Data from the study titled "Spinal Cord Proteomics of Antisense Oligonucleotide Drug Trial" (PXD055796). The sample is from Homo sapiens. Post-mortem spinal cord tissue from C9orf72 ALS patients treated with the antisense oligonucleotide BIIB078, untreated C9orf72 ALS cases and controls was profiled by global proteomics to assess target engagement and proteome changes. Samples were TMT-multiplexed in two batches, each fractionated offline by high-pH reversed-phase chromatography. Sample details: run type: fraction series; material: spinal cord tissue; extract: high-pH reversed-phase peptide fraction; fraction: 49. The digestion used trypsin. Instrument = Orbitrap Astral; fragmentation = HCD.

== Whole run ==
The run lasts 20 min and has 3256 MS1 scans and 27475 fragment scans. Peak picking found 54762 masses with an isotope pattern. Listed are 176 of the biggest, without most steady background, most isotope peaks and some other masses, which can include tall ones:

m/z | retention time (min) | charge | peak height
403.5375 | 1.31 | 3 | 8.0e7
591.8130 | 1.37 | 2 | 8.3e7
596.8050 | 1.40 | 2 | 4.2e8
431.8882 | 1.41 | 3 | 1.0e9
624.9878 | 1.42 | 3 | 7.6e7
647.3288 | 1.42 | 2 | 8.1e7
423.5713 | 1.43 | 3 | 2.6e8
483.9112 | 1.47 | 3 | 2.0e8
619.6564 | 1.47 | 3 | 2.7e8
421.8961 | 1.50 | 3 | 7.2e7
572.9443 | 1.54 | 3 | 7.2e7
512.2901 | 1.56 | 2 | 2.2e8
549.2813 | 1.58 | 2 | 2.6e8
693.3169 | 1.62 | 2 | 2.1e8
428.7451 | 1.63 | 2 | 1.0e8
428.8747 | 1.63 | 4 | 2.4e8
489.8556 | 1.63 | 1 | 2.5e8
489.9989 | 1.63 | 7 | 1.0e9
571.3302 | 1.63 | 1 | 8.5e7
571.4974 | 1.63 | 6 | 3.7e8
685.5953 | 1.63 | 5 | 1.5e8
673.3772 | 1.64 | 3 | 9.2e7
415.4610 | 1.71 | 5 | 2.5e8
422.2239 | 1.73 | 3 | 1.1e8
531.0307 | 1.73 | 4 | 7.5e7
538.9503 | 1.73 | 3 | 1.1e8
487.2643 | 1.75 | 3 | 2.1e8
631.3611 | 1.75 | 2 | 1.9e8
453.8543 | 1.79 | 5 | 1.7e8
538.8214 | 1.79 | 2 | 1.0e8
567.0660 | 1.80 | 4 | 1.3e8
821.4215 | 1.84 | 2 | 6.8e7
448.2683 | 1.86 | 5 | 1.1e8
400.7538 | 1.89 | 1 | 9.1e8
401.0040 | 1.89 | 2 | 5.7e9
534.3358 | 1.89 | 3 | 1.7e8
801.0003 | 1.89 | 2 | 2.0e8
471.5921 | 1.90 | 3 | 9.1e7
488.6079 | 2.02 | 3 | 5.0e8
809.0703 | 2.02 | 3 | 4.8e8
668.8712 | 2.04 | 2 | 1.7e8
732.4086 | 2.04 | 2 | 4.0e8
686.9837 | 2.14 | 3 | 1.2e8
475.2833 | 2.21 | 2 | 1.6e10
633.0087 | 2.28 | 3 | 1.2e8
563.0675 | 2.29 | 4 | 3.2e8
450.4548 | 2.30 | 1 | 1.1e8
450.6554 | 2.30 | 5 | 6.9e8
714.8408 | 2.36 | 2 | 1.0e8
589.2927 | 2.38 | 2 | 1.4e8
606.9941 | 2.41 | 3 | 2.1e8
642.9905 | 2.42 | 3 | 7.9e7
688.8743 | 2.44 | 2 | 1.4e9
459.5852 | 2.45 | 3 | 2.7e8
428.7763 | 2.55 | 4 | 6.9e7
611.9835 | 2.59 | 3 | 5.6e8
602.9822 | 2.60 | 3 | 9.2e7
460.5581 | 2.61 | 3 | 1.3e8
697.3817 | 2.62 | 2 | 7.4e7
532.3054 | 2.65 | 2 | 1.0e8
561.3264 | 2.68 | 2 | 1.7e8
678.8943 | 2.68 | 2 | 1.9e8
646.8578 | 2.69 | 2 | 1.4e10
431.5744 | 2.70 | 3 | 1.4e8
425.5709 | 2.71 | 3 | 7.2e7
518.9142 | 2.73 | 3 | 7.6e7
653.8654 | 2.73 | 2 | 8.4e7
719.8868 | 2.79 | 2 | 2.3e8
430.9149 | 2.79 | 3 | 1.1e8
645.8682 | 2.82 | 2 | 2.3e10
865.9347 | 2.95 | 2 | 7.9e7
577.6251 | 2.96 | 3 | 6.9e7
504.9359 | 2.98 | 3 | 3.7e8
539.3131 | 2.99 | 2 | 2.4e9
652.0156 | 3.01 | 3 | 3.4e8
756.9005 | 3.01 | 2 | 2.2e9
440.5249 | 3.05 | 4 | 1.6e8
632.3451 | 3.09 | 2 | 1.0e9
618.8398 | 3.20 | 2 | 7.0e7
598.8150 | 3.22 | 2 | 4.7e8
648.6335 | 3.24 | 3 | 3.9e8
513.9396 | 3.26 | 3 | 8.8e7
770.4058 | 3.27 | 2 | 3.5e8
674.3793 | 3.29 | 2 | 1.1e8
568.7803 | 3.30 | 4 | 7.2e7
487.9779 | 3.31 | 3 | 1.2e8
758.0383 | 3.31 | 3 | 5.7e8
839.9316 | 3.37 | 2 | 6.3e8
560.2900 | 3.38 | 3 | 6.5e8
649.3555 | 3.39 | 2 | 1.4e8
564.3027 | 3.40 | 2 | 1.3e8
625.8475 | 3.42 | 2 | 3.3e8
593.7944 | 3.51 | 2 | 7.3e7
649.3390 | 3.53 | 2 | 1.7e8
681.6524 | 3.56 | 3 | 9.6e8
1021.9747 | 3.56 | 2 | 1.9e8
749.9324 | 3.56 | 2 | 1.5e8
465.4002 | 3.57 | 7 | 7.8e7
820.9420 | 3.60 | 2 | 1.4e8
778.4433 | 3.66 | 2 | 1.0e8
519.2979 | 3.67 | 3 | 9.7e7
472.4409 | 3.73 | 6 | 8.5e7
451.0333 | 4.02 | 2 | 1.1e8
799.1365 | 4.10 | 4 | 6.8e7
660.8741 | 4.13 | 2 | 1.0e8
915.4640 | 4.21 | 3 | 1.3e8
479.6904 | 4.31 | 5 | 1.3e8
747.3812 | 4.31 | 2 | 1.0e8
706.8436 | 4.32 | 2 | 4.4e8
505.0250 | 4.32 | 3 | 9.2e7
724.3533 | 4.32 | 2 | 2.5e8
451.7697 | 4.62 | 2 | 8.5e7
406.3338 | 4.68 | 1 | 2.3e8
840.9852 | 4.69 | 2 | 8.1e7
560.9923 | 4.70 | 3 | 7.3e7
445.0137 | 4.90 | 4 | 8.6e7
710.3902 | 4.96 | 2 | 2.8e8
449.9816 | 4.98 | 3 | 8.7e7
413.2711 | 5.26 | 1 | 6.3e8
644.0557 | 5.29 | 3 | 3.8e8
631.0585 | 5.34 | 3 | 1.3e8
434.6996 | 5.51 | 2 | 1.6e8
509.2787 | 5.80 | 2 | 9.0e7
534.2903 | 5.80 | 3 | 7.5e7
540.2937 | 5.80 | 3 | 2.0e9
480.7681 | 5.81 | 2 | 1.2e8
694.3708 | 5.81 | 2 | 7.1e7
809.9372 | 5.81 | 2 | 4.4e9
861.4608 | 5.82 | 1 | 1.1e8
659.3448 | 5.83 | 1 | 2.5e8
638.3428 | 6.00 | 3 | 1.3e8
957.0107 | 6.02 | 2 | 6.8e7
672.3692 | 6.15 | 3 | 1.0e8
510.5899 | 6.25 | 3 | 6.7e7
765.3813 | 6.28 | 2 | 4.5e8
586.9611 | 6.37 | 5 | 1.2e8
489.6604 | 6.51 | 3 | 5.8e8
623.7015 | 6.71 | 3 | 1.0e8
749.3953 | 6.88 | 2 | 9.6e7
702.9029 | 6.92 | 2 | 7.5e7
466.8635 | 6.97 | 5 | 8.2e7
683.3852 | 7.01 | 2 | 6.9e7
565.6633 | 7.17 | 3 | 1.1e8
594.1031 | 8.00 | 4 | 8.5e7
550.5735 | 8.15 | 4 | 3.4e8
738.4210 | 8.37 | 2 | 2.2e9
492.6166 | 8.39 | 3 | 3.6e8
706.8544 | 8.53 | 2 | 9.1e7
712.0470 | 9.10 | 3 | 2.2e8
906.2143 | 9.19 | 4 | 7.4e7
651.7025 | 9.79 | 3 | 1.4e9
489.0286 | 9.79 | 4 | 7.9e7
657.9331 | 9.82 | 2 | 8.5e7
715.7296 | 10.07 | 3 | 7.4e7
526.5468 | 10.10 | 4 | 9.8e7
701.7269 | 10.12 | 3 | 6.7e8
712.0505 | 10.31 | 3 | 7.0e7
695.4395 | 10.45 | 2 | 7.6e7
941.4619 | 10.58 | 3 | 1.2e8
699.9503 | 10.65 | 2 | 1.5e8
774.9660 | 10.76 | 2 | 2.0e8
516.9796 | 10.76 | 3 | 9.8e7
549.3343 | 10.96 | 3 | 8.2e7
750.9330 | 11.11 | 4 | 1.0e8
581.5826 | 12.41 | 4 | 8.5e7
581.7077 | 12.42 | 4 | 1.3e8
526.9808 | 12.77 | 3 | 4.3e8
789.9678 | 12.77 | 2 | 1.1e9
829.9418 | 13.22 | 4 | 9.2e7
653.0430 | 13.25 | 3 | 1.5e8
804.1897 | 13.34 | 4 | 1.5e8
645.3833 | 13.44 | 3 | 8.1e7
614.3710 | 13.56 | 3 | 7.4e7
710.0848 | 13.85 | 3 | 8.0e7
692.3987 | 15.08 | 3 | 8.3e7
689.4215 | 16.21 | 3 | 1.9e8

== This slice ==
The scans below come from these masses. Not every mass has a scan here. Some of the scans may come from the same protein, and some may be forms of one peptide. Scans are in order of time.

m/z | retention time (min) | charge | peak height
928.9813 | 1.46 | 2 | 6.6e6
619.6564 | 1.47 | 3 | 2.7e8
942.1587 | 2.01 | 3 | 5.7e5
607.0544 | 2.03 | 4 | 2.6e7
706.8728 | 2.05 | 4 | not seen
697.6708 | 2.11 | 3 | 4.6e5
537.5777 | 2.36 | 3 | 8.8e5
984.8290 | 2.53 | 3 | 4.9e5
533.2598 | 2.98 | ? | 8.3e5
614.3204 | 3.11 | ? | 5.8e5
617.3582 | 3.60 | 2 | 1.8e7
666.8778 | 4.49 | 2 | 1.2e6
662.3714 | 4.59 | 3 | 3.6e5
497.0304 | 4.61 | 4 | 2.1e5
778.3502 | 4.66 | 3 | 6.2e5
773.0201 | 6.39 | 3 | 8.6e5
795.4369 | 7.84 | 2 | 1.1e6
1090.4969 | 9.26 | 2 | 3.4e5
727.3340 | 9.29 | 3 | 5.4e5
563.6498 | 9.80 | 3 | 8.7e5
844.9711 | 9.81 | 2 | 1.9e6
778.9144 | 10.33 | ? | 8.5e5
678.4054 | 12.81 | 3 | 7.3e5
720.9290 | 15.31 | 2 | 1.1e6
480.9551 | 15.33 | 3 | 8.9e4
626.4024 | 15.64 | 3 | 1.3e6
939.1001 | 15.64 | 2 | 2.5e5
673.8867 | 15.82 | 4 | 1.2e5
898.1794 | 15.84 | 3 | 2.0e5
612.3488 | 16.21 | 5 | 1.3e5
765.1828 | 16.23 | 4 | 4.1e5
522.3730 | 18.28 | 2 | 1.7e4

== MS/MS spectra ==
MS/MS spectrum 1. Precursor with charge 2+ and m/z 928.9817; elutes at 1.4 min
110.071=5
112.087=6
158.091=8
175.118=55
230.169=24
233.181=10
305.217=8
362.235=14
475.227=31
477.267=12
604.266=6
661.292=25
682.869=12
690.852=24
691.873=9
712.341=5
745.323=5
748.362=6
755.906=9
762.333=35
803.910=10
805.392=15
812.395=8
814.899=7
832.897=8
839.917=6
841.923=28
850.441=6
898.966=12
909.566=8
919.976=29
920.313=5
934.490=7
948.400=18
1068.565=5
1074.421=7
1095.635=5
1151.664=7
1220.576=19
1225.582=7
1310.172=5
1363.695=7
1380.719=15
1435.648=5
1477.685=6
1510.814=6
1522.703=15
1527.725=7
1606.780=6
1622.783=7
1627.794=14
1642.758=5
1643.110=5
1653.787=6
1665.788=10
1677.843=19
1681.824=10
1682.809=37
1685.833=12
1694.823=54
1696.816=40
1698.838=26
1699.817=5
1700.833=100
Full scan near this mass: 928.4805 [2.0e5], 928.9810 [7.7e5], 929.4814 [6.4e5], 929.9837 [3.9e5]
ID: (tmtpro)-GDK(tmtpro)GETGEQGDR
Match probability: 0.99
Not ruled out: none found
Peak assignments:
mz,ion
175.12,y1
762.33,y7
475.23,y4
919.98,prec-H2O²⁺
841.92,b11²⁺
661.29,y6
690.85,y10²⁺
948.40,y9
1380.72,y10
362.24,b1
682.87,b8-H2O²⁺
477.27,b2
1665.79,b11-NH3
755.91,b9²⁺
691.87,b8²⁺
909.57,b3
158.09,y1-NH3
1363.70,y10-NH3
1510.81,b9
112.09,immonium R-NH3
604.27,y5
748.36,y11²⁺
1095.64,b5
745.32,y7-NH3

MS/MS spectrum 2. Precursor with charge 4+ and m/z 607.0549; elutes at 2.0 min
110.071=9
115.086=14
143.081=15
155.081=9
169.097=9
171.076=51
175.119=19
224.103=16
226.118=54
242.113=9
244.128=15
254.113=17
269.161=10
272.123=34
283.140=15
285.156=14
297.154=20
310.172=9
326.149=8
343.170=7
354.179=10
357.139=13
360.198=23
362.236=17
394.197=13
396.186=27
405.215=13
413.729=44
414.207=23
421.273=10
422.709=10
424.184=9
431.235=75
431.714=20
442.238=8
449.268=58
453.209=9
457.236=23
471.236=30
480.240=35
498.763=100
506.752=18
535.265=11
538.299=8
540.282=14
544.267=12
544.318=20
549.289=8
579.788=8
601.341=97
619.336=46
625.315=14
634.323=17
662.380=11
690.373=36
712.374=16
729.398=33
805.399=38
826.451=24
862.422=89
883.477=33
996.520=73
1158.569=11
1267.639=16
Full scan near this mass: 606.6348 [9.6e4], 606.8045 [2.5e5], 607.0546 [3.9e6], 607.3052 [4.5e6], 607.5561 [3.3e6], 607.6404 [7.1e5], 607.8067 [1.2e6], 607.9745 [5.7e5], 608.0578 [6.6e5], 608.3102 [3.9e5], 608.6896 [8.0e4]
ID: (tmtpro)-GSP(ox)GADGPAGAP(ox)GTP(ox)GPQGIAGQR
Match probability: 0.75
Not ruled out: other [0.25]
Peak assignments:
mz,ion
498.76,y10²⁺
601.34,y6
862.42,b7
431.24,y4
996.52,y10
449.27,b2
226.12,int PQ
171.08,int P(ox)G
619.34,b4
413.73,y8²⁺
805.40,b6
690.37,b5
272.12,int P(ox)GT
883.48,y9
729.40,y7
396.19,int P(ox)GPQ
826.45,y8
414.21,y4-NH3
360.20,y3
544.32,y5
297.15,int PAGA
175.12,y1
634.32,y13²⁺
254.11,int P(ox)GT-H2O
362.24,b1
1267.64,y13
712.37,y7-NH3
143.08,int P(ox)G-CO
283.14,int GPQ
540.28,y11-H2O²⁺
625.32,y13-H2O²⁺
357.14,int P(ox)GAD
405.22,y8-NH3²⁺
662.38,a5
1158.57,b11
421.27,a2
155.08,int GP
453.21,int P(ox)GPQG
242.11,int P(ox)GA
169.10,int PA
442.24,y9²⁺
549.29,y11²⁺
343.17,y3-NH3

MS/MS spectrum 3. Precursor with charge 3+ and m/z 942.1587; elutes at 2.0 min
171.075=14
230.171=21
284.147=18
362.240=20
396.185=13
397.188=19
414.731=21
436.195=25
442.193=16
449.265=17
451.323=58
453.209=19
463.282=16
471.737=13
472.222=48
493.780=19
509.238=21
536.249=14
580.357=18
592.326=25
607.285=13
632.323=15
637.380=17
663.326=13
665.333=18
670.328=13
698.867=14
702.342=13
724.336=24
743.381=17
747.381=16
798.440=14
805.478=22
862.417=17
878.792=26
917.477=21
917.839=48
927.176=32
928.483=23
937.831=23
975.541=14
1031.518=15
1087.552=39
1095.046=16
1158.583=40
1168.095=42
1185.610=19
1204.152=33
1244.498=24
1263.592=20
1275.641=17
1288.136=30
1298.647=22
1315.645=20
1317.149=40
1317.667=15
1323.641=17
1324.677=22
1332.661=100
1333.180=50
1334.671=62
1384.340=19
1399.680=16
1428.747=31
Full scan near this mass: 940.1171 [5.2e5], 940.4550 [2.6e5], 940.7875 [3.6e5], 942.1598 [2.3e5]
ID: (tmtpro)-GETGPAGRP(ox)GEVGPP(ox)GPP(ox)GPAGEK(tmtpro)
Match probability: 0.30
Not ruled out: other [0.70]
Peak assignments:
mz,ion
451.32,y1
1158.58,y22-H2O²⁺
1428.75,b12
592.33,b3
805.48,y5
362.24,b1
665.33,b11²⁺
580.36,y2
637.38,y3
743.38,b13²⁺
463.28,a2
1031.52,y19-NH3²⁺
975.54,y7
698.87,y12²⁺
396.19,int P(ox)GPAG

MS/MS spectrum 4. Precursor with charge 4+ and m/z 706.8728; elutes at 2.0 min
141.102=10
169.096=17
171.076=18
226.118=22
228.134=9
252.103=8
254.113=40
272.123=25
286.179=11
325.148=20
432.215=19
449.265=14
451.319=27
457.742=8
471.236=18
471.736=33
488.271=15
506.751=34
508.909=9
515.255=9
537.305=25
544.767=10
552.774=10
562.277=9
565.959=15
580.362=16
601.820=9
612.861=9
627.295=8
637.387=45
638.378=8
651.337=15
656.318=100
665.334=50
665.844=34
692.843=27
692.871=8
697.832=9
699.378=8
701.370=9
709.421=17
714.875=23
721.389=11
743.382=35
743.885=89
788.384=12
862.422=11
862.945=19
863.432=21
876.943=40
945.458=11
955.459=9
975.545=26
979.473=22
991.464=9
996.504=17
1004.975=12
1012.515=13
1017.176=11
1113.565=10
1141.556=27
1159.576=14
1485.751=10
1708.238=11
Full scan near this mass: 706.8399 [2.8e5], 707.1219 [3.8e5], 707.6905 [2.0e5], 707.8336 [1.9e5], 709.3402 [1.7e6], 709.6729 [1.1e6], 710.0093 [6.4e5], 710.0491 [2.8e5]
ID: (tmtpro)-GETGPAGRP(ox)GEVGPP(ox)GPP(ox)GPAGEK(tmtpro)
Match probability: 0.30
Not ruled out: other [0.70]
Peak assignments:
mz,ion
665.33,b11²⁺
637.39,y3
876.94,b16²⁺
743.38,b13²⁺
451.32,y1
975.55,y7
714.88,b12²⁺
226.12,int GPA
325.15,int GPP(ox)G
580.36,y2
488.27,y7²⁺
1485.75,b13

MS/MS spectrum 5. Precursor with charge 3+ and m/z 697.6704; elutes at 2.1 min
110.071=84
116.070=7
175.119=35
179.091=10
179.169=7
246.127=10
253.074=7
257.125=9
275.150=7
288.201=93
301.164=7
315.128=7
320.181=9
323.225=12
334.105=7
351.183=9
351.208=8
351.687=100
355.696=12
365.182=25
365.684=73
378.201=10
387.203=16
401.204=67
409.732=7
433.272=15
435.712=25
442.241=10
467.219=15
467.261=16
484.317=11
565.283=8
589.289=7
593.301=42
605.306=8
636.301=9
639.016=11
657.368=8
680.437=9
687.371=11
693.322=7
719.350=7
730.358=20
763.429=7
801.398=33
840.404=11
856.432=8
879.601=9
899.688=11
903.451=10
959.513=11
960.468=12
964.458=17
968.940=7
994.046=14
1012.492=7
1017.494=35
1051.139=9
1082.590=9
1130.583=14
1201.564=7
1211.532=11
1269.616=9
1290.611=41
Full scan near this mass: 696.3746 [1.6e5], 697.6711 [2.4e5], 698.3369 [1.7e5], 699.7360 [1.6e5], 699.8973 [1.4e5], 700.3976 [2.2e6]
ID: (tmtpro)-QC(cam)HAC(cam)IGGTNVGEDIR
Match probability: 0.99
Not ruled out: none found
Peak assignments:
mz,ion
288.20,y2
110.07,immonium H
365.68,b3²⁺
401.20,b4²⁺
593.30,b2
1290.61,y12
1017.49,y10
175.12,y1
801.40,b4
730.36,b3
433.27,b1
1130.58,y11
960.47,y9
903.45,y8
636.30,b9-H2O²⁺
693.32,b10-H2O²⁺
589.29,y5

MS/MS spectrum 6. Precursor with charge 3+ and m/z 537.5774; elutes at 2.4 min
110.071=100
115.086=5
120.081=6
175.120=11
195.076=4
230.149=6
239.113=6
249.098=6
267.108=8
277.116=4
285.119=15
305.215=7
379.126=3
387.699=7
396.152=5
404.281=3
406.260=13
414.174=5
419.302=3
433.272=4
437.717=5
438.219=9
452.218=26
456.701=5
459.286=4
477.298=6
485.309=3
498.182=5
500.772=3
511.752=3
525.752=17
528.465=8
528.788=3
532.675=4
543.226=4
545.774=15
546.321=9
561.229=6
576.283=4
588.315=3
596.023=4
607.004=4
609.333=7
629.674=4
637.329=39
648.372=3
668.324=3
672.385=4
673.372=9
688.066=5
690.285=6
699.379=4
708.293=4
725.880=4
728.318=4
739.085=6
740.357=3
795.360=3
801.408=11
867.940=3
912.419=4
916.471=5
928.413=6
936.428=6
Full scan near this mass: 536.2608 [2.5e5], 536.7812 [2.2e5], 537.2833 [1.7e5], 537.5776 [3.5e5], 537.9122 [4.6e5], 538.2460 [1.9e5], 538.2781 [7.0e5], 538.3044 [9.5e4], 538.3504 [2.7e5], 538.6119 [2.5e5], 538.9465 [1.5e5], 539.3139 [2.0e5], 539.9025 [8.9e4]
ID: (tmtpro)-TAC(cam)HEFFEHE
Match probability: 0.99
Not ruled out: none found
Peak assignments:
mz,ion
110.07,immonium H
637.33,b3
452.22,b5²⁺
525.75,b6²⁺
285.12,y2
406.26,b1
267.11,y2-H2O
387.70,b4²⁺
305.22,cleaved tag
609.33,a3
477.30,b2
120.08,immonium F
561.23,y4
690.29,y5-H2O
414.17,int HEF
396.15,y3-H2O
277.12,int EF
459.29,b2-H2O
708.29,y5

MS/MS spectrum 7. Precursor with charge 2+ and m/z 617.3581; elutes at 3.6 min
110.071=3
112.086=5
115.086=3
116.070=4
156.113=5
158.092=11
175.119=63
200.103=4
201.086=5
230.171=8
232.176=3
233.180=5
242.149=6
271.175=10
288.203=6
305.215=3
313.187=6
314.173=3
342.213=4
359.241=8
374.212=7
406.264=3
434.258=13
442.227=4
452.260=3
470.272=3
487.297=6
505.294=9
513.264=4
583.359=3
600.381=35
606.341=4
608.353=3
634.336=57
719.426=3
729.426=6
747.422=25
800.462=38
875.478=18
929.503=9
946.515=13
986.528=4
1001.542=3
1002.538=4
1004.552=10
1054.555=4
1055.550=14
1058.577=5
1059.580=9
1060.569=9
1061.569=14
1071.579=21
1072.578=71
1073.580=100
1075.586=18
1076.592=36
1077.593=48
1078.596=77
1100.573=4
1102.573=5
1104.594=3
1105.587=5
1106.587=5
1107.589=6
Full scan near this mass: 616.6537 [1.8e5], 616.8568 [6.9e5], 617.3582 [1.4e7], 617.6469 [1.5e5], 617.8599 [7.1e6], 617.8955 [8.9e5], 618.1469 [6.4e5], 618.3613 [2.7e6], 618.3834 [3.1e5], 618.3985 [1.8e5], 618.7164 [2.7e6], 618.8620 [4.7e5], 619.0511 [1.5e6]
ID: (tmtpro)-EEALQAIR
Match probability: 0.70
Not ruled out: other [0.30]
Peak assignments:
mz,ion
175.12,y1
634.34,b3
800.46,y7
600.38,y5
747.42,b4
875.48,b5
434.26,b1
946.52,b6
158.09,y1-NH3
271.18,y2-NH3
359.24,y3
313.19,int ALQ
487.30,y4
288.20,y2
112.09,immonium R-NH3
442.23,int EALQ
342.21,y3-NH3
606.34,a3
470.27,y4-NH3
583.36,y5-NH3
406.26,a1
305.22,cleaved tag
314.17,int EAL
608.35,prec-H2O²⁺
719.43,a4

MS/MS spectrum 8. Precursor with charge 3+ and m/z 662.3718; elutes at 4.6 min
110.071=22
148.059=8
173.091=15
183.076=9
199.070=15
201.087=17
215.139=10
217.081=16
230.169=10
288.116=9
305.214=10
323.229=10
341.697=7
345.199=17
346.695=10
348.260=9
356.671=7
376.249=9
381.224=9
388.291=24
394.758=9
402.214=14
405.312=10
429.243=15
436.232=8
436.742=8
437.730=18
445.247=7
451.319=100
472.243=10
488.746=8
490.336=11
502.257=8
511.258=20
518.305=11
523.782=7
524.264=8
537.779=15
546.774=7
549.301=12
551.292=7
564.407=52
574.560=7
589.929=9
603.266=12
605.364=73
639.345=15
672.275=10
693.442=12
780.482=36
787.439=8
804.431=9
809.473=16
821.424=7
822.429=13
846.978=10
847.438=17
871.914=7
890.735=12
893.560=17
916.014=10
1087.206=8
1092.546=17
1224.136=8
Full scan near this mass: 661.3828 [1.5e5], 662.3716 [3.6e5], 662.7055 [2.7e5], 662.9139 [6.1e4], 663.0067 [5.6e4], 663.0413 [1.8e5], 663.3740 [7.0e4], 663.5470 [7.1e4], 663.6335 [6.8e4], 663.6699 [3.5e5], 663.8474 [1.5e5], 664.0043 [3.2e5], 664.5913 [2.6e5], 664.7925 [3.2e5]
ID: K(tmtpro)GDSEAEALSEIK(tmtpro)
Match probability: 0.90
Not ruled out: (tmtpro)-KGDSEAEALSEIK(tmtpro) [0.05]
Same sequence; the site is what is uncertain.
Peak assignments, taking the likeliest candidate:
mz,ion
451.32,y1
605.36,b3
564.41,y2
780.48,y4
511.26,b7²⁺
437.73,b6-H2O²⁺
201.09,int EA
1092.55,b8
893.56,y5
217.08,int SE
537.78,b8-H2O²⁺
199.07,int SE-H2O
173.09,int EA-CO
402.21,b5-H2O²⁺
693.44,y3
490.34,b2
346.70,b4²⁺
405.31,a1
305.21,cleaved tag
183.08,int EA-H2O
288.12,int SEA
502.26,b7-H2O²⁺
546.77,b8²⁺
821.42,b5

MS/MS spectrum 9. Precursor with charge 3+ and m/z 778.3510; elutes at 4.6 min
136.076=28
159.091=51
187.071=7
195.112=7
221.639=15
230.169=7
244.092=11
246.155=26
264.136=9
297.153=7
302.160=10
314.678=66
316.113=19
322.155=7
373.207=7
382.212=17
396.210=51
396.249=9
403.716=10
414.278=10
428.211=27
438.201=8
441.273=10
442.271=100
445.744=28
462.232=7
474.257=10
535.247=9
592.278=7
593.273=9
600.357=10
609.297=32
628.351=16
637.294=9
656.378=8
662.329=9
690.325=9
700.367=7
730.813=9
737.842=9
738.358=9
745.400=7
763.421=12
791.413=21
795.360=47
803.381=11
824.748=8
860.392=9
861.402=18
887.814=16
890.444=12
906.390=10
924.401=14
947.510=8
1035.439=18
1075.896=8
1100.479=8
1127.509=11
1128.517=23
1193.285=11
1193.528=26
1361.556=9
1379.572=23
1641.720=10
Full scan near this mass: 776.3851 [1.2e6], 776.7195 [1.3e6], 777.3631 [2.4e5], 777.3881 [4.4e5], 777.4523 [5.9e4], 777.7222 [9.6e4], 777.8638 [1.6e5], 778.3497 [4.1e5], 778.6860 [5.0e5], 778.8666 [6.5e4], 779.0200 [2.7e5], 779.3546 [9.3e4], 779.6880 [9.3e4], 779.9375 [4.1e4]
ID: (tmtpro)-HWYVGEGM(ox)EEGEFSEAR
Match probability: 0.99
Not ruled out: none found
Peak assignments:
mz,ion
442.27,b1
314.68,b2²⁺
159.09,immonium W
396.21,b3²⁺
795.36,y7
609.30,y5
136.08,immonium Y
445.74,b4²⁺
246.16,y2
1379.57,y13-CH4SO
791.41,b3
316.11,int EEG
1035.44,y9-H2O
628.35,b2
221.64,b1²⁺
924.40,y8
763.42,a3
244.09,int GEG
600.36,a2
906.39,y8-H2O
414.28,a1
474.26,b5²⁺
947.51,b5
187.07,int GE
462.23,y4

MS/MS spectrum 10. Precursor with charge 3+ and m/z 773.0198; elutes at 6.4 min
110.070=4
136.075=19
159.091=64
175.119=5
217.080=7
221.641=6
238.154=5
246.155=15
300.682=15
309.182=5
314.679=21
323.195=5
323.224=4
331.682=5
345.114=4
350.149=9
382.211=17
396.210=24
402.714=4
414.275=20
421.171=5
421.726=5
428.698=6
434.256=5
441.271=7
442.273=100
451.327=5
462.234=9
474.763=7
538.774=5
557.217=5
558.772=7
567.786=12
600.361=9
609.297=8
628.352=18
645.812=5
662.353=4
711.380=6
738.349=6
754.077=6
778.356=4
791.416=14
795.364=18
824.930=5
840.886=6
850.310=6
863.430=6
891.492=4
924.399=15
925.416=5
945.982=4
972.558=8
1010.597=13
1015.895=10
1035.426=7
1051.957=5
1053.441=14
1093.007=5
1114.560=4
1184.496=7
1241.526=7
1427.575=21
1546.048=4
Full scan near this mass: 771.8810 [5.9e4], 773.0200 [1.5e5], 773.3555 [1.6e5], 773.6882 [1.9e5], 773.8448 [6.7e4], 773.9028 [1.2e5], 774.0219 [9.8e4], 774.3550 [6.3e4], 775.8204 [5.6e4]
Relative to scan 9, the neutral mass is about 15.99 Da lighter. Recurring here: that scan's b2²⁺, b3, b3²⁺, y2, y4, y5, y7 and y8.
ID: (tmtpro)-HWYVGEGMEEGEFSEAR
Match probability: 0.99
Not ruled out: none found
Peak assignments:
mz,ion
442.27,b1
159.09,immonium W
396.21,b3²⁺
1427.58,y13
314.68,b2²⁺
414.28,a1
136.08,immonium Y
628.35,b2
795.36,y7
246.16,y2
924.40,y8
1053.44,y9
791.42,b3
462.23,y4
600.36,a2
350.15,int WY
609.30,y5
1035.43,y9-H2O
1241.53,y11
217.08,int SE
1184.50,y10
738.35,y6
221.64,b1²⁺
421.17,int GEFS
538.77,b6²⁺
175.12,y1
110.07,immonium H

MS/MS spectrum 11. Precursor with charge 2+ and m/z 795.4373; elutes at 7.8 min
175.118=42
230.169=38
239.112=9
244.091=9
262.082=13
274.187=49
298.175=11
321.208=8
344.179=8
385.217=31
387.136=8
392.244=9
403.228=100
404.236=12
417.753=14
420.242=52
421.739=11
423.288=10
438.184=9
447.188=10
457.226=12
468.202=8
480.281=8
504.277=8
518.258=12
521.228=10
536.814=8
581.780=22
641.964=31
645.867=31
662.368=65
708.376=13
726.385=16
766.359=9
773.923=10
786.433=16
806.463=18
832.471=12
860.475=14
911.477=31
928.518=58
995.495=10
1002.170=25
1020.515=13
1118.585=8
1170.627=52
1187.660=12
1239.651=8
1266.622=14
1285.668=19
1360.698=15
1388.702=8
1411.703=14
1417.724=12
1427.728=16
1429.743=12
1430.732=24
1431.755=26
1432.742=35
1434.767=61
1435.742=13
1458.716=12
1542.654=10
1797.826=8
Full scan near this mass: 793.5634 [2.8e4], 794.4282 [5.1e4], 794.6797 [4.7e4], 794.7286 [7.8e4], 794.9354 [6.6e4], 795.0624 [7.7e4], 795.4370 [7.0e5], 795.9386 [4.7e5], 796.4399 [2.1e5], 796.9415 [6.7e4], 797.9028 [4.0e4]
ID: (tmtpro)-DLEPTVIDEVR
Match probability: 0.99
Not ruled out: none found
Peak assignments:
mz,ion
403.23,y3
662.37,b3
928.52,y8
1170.63,y10
420.24,b1
274.19,y2
175.12,y1
385.22,y3-H2O
911.48,y8-NH3
786.43,prec-H2O²⁺
860.48,b5
1187.66,b8
832.47,a5
518.26,y4
298.18,int PTV
392.24,a1

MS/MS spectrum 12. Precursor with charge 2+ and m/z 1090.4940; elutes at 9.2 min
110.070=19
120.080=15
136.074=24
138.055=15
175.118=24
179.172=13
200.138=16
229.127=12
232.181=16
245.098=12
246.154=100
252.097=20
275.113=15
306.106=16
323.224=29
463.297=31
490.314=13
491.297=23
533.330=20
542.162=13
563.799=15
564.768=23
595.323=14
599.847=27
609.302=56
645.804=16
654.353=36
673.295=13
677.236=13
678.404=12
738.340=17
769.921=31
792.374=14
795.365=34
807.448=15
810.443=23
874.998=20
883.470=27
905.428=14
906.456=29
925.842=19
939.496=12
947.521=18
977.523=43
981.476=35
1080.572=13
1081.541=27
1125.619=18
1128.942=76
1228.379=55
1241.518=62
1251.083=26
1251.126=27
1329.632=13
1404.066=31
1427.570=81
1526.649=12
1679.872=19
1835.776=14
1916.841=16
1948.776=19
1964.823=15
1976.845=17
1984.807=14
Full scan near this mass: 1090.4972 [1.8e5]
Compared with scan 10, this peptide measures about 137.06 Da lighter. Shared peaks include that scan's y1, y2, y5, y6, y7, y11 and y13. Shifted by that mass: scan 10's b2 to 491.30 (b1 here), b3 to 654.35 (b2 here).
ID: (tmtpro)-WYVGEGMEEGEFSEAR
Match probability: 0.99
Not ruled out: none found
Peak assignments:
mz,ion
246.15,y2
1427.57,y13
1241.52,y11
609.30,y5
654.35,b2
795.37,y7
463.30,a1
136.07,immonium Y
175.12,y1
491.30,b1
810.44,b4
738.34,y6
1916.84,b14-H2O
120.08,immonium F
229.13,y2-NH3
939.50,b5
1526.65,y14

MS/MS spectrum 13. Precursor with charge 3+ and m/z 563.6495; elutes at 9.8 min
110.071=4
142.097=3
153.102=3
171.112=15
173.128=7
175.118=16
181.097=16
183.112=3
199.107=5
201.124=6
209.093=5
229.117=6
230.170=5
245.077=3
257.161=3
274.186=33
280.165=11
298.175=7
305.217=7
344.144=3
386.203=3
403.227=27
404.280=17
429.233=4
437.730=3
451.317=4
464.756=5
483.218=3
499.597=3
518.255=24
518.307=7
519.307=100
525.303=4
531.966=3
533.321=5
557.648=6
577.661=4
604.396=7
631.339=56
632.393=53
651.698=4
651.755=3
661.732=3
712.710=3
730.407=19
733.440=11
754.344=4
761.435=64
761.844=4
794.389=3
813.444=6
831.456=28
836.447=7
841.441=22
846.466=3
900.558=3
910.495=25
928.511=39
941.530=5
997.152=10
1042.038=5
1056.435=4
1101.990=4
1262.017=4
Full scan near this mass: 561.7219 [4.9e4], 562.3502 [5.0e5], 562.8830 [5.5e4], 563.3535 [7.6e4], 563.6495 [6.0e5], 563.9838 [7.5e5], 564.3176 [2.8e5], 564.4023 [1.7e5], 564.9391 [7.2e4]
Relative to scan 11, this peptide measures about 99.07 Da heavier. Recurring here: scan 11's y1, y2, y3, y4 and y8. Shifted by that mass: scan 11's b1 to 519.31 (b2 here), b3 to 761.44 (b4 here).
ID: (tmtpro)-VDLEPTVIDEVR
Match probability: 0.99
Not ruled out: none found
Peak assignments:
mz,ion
519.31,b2
761.44,b4
631.34,y5
632.39,b3
928.51,y8
274.19,y2
831.46,y7
403.23,y3
910.50,y8-H2O
518.26,y4
730.41,y6
404.28,b1
181.10,int PT-H2O
175.12,y1
171.11,int PT-CO
733.44,a4
280.17,int PTV-H2O
173.13,int TV-CO
298.18,int PTV
604.40,a3
229.12,int DL
813.44,y7-H2O
201.12,int TV
557.65,prec-H2O³⁺
199.11,int PT
941.53,b6-H2O
464.76,y8²⁺
429.23,int TVID
257.16,y2-NH3
245.08,int DE
183.11,int TV-H2O
386.20,y3-NH3
344.14,int DEV

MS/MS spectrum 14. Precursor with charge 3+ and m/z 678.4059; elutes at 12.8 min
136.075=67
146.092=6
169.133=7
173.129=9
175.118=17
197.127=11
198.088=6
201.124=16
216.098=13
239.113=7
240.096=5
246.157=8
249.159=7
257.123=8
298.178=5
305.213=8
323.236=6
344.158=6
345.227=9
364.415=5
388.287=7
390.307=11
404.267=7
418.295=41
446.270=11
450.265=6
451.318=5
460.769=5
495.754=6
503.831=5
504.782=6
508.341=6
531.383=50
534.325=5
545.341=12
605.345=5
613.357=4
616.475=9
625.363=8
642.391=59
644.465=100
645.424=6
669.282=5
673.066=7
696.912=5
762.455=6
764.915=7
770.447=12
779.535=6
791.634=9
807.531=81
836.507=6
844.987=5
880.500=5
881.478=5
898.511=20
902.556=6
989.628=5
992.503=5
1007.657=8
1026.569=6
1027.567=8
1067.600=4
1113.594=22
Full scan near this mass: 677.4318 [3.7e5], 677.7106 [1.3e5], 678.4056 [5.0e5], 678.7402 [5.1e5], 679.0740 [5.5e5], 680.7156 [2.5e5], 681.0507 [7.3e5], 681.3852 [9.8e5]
ID: (tmtpro)-ILLYISQQQPVTVAR
Match probability: 0.99
Not ruled out: none found
Peak assignments:
mz,ion
644.47,b3
807.53,b4
136.08,immonium Y
642.39,y6
531.38,b2
418.30,b1
1113.59,y10
898.51,y8
175.12,y1
201.12,int IS
216.10,int SQ
770.45,y7
545.34,y5
446.27,y4
390.31,a1
197.13,int PV
173.13,int IS-CO
345.23,y3
616.48,a3
246.16,y2
257.12,int QQ
625.36,y6-NH3
1007.66,b6
1027.57,y9+i
305.21,cleaved tag
169.13,int PV-CO
198.09,int SQ-H2O
344.16,int SQQ
504.78,y9-H2O²⁺
1026.57,y9
779.54,a4
605.35,y11-NH3²⁺
298.18,int PVT
989.63,b6-H2O
880.50,y8-H2O
881.48,y8-NH3

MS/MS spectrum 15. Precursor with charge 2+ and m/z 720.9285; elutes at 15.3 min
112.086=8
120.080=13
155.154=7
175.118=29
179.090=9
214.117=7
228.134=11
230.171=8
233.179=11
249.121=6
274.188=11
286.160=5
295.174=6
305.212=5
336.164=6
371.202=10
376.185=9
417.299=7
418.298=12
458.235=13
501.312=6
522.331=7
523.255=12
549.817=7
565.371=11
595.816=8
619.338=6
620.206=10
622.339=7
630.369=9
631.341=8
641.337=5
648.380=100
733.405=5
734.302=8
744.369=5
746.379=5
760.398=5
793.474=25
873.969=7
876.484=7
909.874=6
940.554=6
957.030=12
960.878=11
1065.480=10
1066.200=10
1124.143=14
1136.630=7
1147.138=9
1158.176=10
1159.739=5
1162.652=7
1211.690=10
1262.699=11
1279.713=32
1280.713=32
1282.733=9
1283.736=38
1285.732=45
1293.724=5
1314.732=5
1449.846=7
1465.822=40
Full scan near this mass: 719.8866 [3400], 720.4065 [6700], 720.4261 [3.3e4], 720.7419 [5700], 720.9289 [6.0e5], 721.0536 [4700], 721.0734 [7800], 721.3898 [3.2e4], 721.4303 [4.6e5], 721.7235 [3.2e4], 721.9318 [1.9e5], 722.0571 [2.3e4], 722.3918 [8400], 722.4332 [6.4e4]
ID: (tmtpro)-LFLDFLNVR
Match probability: 0.99
Not ruled out: none found
Peak assignments:
mz,ion
648.38,y5
175.12,y1
793.47,b4
120.08,immonium F
418.30,b1
523.26,int FLDF
565.37,b2
274.19,y2
371.20,y3-NH3
376.19,int FLD
112.09,immonium R-NH3
876.48,y7
940.55,b5
501.31,y4
305.21,cleaved tag
746.38,y6-NH3

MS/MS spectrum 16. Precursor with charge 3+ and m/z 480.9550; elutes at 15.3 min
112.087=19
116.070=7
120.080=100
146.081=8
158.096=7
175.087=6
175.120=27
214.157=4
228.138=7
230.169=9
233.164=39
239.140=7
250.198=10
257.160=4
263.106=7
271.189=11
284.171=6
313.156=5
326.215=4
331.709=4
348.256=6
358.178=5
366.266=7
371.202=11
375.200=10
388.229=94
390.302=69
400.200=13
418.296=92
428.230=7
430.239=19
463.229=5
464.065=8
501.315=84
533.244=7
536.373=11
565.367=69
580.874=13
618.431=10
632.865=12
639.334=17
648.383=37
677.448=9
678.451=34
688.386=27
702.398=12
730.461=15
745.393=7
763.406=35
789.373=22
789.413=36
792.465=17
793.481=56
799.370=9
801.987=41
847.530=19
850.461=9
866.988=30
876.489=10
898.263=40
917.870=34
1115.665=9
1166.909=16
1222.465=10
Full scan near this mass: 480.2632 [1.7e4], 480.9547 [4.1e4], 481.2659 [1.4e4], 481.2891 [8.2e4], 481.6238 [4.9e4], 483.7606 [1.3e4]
Same neutral mass as scan 15, in a different charge state and at about the same time. Shared peaks include that scan's b1, b2, b4, y1, y4, y5 and y7.
ID: (tmtpro)-LFLDFLNVR
Match probability: 0.99
Not ruled out: none found
Peak assignments:
mz,ion
120.08,immonium F
388.23,y3
418.30,b1
501.32,y4
565.37,b2
390.30,a1
793.48,b4
648.38,y5
763.41,y6
678.45,b3
175.12,y1
430.24,y7-NH3²⁺
112.09,immonium R-NH3
371.20,y3-NH3
876.49,y7
375.20,int FLN
745.39,y6-H2O
257.16,y2-NH3

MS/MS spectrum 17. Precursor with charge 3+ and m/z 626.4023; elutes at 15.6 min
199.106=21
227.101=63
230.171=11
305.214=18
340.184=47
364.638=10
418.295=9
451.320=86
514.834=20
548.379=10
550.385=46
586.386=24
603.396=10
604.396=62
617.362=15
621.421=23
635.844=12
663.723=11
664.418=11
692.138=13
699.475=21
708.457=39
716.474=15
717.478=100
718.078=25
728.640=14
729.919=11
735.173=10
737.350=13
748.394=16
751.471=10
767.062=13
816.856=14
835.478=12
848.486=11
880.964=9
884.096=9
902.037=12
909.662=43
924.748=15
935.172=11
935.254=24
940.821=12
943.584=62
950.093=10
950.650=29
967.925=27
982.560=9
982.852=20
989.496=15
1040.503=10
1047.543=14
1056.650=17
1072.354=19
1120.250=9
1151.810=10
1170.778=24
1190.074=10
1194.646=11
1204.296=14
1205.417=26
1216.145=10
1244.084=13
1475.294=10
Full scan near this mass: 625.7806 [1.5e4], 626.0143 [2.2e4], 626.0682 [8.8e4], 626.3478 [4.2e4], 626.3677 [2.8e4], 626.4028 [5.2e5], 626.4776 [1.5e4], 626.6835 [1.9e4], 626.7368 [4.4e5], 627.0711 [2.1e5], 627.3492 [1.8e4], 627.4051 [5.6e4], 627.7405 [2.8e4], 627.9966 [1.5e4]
ID: (tmtpro)-LVSIPELLSAVK(tmtpro)
Match probability: 0.99
Not ruled out: none found
Peak assignments:
mz,ion
717.48,b4
451.32,y1
604.40,b3
943.58,b6
340.18,int IPE
550.39,y2
708.46,y4
586.39,b3-H2O
621.42,y3
699.48,b4-H2O
305.21,cleaved tag
1056.65,b7
418.30,b1

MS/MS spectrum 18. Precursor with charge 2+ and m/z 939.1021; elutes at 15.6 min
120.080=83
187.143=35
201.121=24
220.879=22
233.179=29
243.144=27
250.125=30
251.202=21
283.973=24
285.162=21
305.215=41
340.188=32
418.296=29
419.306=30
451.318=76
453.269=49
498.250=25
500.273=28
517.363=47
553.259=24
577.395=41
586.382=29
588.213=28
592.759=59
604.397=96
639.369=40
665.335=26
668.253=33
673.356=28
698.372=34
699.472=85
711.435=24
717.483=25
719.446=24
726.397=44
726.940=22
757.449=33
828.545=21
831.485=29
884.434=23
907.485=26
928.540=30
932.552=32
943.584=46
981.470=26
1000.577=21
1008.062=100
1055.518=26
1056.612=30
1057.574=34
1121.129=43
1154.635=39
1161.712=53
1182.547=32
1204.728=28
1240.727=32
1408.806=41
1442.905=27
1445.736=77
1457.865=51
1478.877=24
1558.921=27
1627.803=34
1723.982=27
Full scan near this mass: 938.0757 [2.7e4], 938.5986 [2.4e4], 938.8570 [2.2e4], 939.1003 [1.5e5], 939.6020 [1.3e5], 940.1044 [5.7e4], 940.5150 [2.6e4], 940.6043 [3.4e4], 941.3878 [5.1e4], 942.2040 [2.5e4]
The same neutral mass as scan 17, at another charge and at about the same time. Recurring here: scan 17's b1, b3, b4, b6 and y1.
ID: (tmtpro)-LVSIPELLSAVK(tmtpro)
Match probability: 0.98
Not ruled out: none found
Peak assignments:
mz,ion
604.40,b3
699.47,b4-H2O
451.32,y1
517.36,b2
943.58,b6
305.22,cleaved tag
418.30,b1
586.38,b3-H2O
717.48,b4

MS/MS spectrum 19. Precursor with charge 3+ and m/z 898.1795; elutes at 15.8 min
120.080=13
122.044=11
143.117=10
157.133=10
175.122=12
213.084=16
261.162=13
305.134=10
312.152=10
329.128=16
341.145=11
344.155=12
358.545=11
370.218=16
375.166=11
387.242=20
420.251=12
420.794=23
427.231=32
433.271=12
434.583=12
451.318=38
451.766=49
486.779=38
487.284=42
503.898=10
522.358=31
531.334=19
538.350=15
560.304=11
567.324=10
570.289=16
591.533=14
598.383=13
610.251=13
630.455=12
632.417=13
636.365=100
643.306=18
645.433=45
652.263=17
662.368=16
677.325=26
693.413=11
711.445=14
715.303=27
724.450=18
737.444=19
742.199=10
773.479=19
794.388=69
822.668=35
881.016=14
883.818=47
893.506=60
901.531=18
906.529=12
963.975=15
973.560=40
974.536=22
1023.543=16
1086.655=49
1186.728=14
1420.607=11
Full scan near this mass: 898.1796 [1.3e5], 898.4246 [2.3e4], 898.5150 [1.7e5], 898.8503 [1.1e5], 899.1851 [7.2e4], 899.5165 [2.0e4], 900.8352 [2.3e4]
ID: (tmtpro)-QVLQEALQGLQVALC(cam)SQAK(tmtpro)
Match probability: 0.90
Not ruled out: none found
Peak assignments:
mz,ion
1086.66,b7
973.56,b6
451.32,y1
522.36,y2
773.48,b4
737.44,y4
433.27,b1

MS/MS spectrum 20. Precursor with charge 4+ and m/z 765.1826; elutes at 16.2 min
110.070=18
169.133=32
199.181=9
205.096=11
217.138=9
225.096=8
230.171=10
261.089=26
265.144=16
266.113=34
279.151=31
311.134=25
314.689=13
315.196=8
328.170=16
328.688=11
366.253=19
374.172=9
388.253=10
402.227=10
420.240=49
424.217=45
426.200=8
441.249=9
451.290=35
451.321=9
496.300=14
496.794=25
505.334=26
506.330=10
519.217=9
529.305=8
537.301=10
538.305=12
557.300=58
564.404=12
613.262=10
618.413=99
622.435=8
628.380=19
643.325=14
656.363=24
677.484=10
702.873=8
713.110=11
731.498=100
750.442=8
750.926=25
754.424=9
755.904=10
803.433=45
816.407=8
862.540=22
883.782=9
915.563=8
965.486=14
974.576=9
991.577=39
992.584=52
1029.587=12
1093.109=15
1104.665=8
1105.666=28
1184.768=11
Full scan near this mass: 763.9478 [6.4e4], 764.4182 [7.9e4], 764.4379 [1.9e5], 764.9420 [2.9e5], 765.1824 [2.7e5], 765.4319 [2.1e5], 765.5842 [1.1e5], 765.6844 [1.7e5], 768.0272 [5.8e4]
ID: (tmtpro)-DHVFPVNDGFQALQGIIHSILK(tmtpro) via the M+1 peak
Match probability: 0.99
Not ruled out: none found
Peak assignments:
mz,ion
557.30,b2
420.24,b1
803.43,b4
451.29,y5²⁺
279.15,b2²⁺
656.36,b3
628.38,a3
110.07,immonium H
965.49,b15²⁺
643.33,b9²⁺
1029.59,y16²⁺
564.40,y2
1184.77,y8
328.69,b3²⁺
402.23,b4²⁺
677.48,y3
451.32,y1
529.31,a2
816.41,b12²⁺
426.20,int PVND

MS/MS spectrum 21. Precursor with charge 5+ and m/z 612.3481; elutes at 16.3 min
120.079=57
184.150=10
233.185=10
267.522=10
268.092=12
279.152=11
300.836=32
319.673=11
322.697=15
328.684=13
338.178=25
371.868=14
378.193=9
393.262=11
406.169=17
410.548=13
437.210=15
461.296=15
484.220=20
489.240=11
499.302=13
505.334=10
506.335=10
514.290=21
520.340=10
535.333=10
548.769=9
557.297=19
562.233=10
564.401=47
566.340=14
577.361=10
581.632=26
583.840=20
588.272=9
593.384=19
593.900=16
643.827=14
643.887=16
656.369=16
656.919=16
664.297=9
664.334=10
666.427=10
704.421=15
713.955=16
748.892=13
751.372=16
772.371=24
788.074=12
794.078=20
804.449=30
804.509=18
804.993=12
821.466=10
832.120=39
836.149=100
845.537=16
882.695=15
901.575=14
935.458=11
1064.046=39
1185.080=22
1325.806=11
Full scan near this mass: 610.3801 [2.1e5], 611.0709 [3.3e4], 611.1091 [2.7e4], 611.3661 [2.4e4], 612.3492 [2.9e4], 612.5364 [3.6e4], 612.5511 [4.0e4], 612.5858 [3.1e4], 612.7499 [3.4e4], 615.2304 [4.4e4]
ID: unidentified

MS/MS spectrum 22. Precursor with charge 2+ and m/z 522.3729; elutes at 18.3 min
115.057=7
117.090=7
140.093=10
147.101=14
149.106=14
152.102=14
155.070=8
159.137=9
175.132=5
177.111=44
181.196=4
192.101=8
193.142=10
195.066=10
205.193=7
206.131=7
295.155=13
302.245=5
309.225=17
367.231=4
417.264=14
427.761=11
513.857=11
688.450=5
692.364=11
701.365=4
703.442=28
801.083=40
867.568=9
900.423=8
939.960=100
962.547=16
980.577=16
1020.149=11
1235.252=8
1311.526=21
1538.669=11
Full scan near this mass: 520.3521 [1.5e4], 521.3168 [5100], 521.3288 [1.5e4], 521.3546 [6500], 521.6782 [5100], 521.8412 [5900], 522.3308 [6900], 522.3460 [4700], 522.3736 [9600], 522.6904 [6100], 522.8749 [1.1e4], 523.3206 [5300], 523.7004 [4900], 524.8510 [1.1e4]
ID: no confident match

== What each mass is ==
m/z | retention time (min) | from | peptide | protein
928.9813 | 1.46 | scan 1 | (tmtpro)-GDK(tmtpro)GETGEQGDR | COL1A1
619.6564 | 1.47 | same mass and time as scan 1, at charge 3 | (tmtpro)-GDK(tmtpro)GETGEQGDR | COL1A1
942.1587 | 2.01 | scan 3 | (tmtpro)-GETGPAGRP(ox)GEVGPP(ox)GPP(ox)GPAGEK(tmtpro) (only a guess) | COL1A1, if the peptide is right
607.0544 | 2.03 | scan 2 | (tmtpro)-GSP(ox)GADGPAGAP(ox)GTP(ox)GPQGIAGQR (uncertain) | COL1A1, if the peptide is right
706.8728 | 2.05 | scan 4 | (tmtpro)-GETGPAGRP(ox)GEVGPP(ox)GPP(ox)GPAGEK(tmtpro) (only a guess) | COL1A1, if the peptide is right
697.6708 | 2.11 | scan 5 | (tmtpro)-QC(cam)HAC(cam)IGGTNVGEDIR | EIF4A3
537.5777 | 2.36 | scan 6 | (tmtpro)-TAC(cam)HEFFEHE | S100B
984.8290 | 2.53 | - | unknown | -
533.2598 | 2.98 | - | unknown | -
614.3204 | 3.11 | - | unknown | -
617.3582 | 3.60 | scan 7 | (tmtpro)-EEALQAIR (uncertain) | -
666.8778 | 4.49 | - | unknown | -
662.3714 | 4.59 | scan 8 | K(tmtpro)GDSEAEALSEIK(tmtpro) (site uncertain) | FKBP15
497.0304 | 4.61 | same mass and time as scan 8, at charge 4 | K(tmtpro)GDSEAEALSEIK(tmtpro) (site uncertain) | FKBP15
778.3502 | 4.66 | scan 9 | (tmtpro)-HWYVGEGM(ox)EEGEFSEAR | TUBA1B (or a close relative)
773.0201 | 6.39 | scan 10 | (tmtpro)-HWYVGEGMEEGEFSEAR | TUBA1B (or a close relative)
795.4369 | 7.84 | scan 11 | (tmtpro)-DLEPTVIDEVR | TUBA1B (or a close relative)
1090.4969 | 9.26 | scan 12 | (tmtpro)-WYVGEGMEEGEFSEAR | TUBA1B (or a close relative)
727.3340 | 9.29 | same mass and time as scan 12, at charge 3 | (tmtpro)-WYVGEGMEEGEFSEAR | TUBA1B (or a close relative)
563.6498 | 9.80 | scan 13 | (tmtpro)-VDLEPTVIDEVR | TUBA1B (or a close relative)
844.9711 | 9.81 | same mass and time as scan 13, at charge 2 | (tmtpro)-VDLEPTVIDEVR | TUBA1B (or a close relative)
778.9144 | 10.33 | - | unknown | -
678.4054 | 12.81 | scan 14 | (tmtpro)-ILLYISQQQPVTVAR | FKBP15
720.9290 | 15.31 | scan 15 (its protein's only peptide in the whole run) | (tmtpro)-LFLDFLNVR | SNX24 (rests on one peptide)
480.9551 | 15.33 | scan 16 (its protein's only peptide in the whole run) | (tmtpro)-LFLDFLNVR | SNX24 (rests on one peptide)
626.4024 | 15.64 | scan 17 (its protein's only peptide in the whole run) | (tmtpro)-LVSIPELLSAVK(tmtpro) | USP24 (rests on one peptide)
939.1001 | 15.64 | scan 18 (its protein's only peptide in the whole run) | (tmtpro)-LVSIPELLSAVK(tmtpro) | USP24 (rests on one peptide)
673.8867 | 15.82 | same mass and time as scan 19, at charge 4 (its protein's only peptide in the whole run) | (tmtpro)-QVLQEALQGLQVALC(cam)SQAK(tmtpro) | FES (rests on one peptide)
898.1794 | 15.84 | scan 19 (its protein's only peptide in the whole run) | (tmtpro)-QVLQEALQGLQVALC(cam)SQAK(tmtpro) | FES (rests on one peptide)
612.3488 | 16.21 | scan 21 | unknown | -
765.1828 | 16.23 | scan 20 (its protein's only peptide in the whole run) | (tmtpro)-DHVFPVNDGFQALQGIIHSILK(tmtpro) via the M+1 peak | ANTXR1 (rests on one peptide)
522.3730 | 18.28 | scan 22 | unknown | -

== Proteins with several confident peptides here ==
- Scans 8 and 14: 2 peptides of FK506-binding protein 15 (FKBP15, Q5T1M5). These scans cover residues 111-125 and 1009-1021 of its 1219 residues.
- Scans 9, 10, 11, 12 and 13: 4 peptides of Tubulin alpha-1B chain (TUBA1B, P68363). These scans cover residues 68-79 and 406-422 of its 451 residues. Each could also come from a close relative.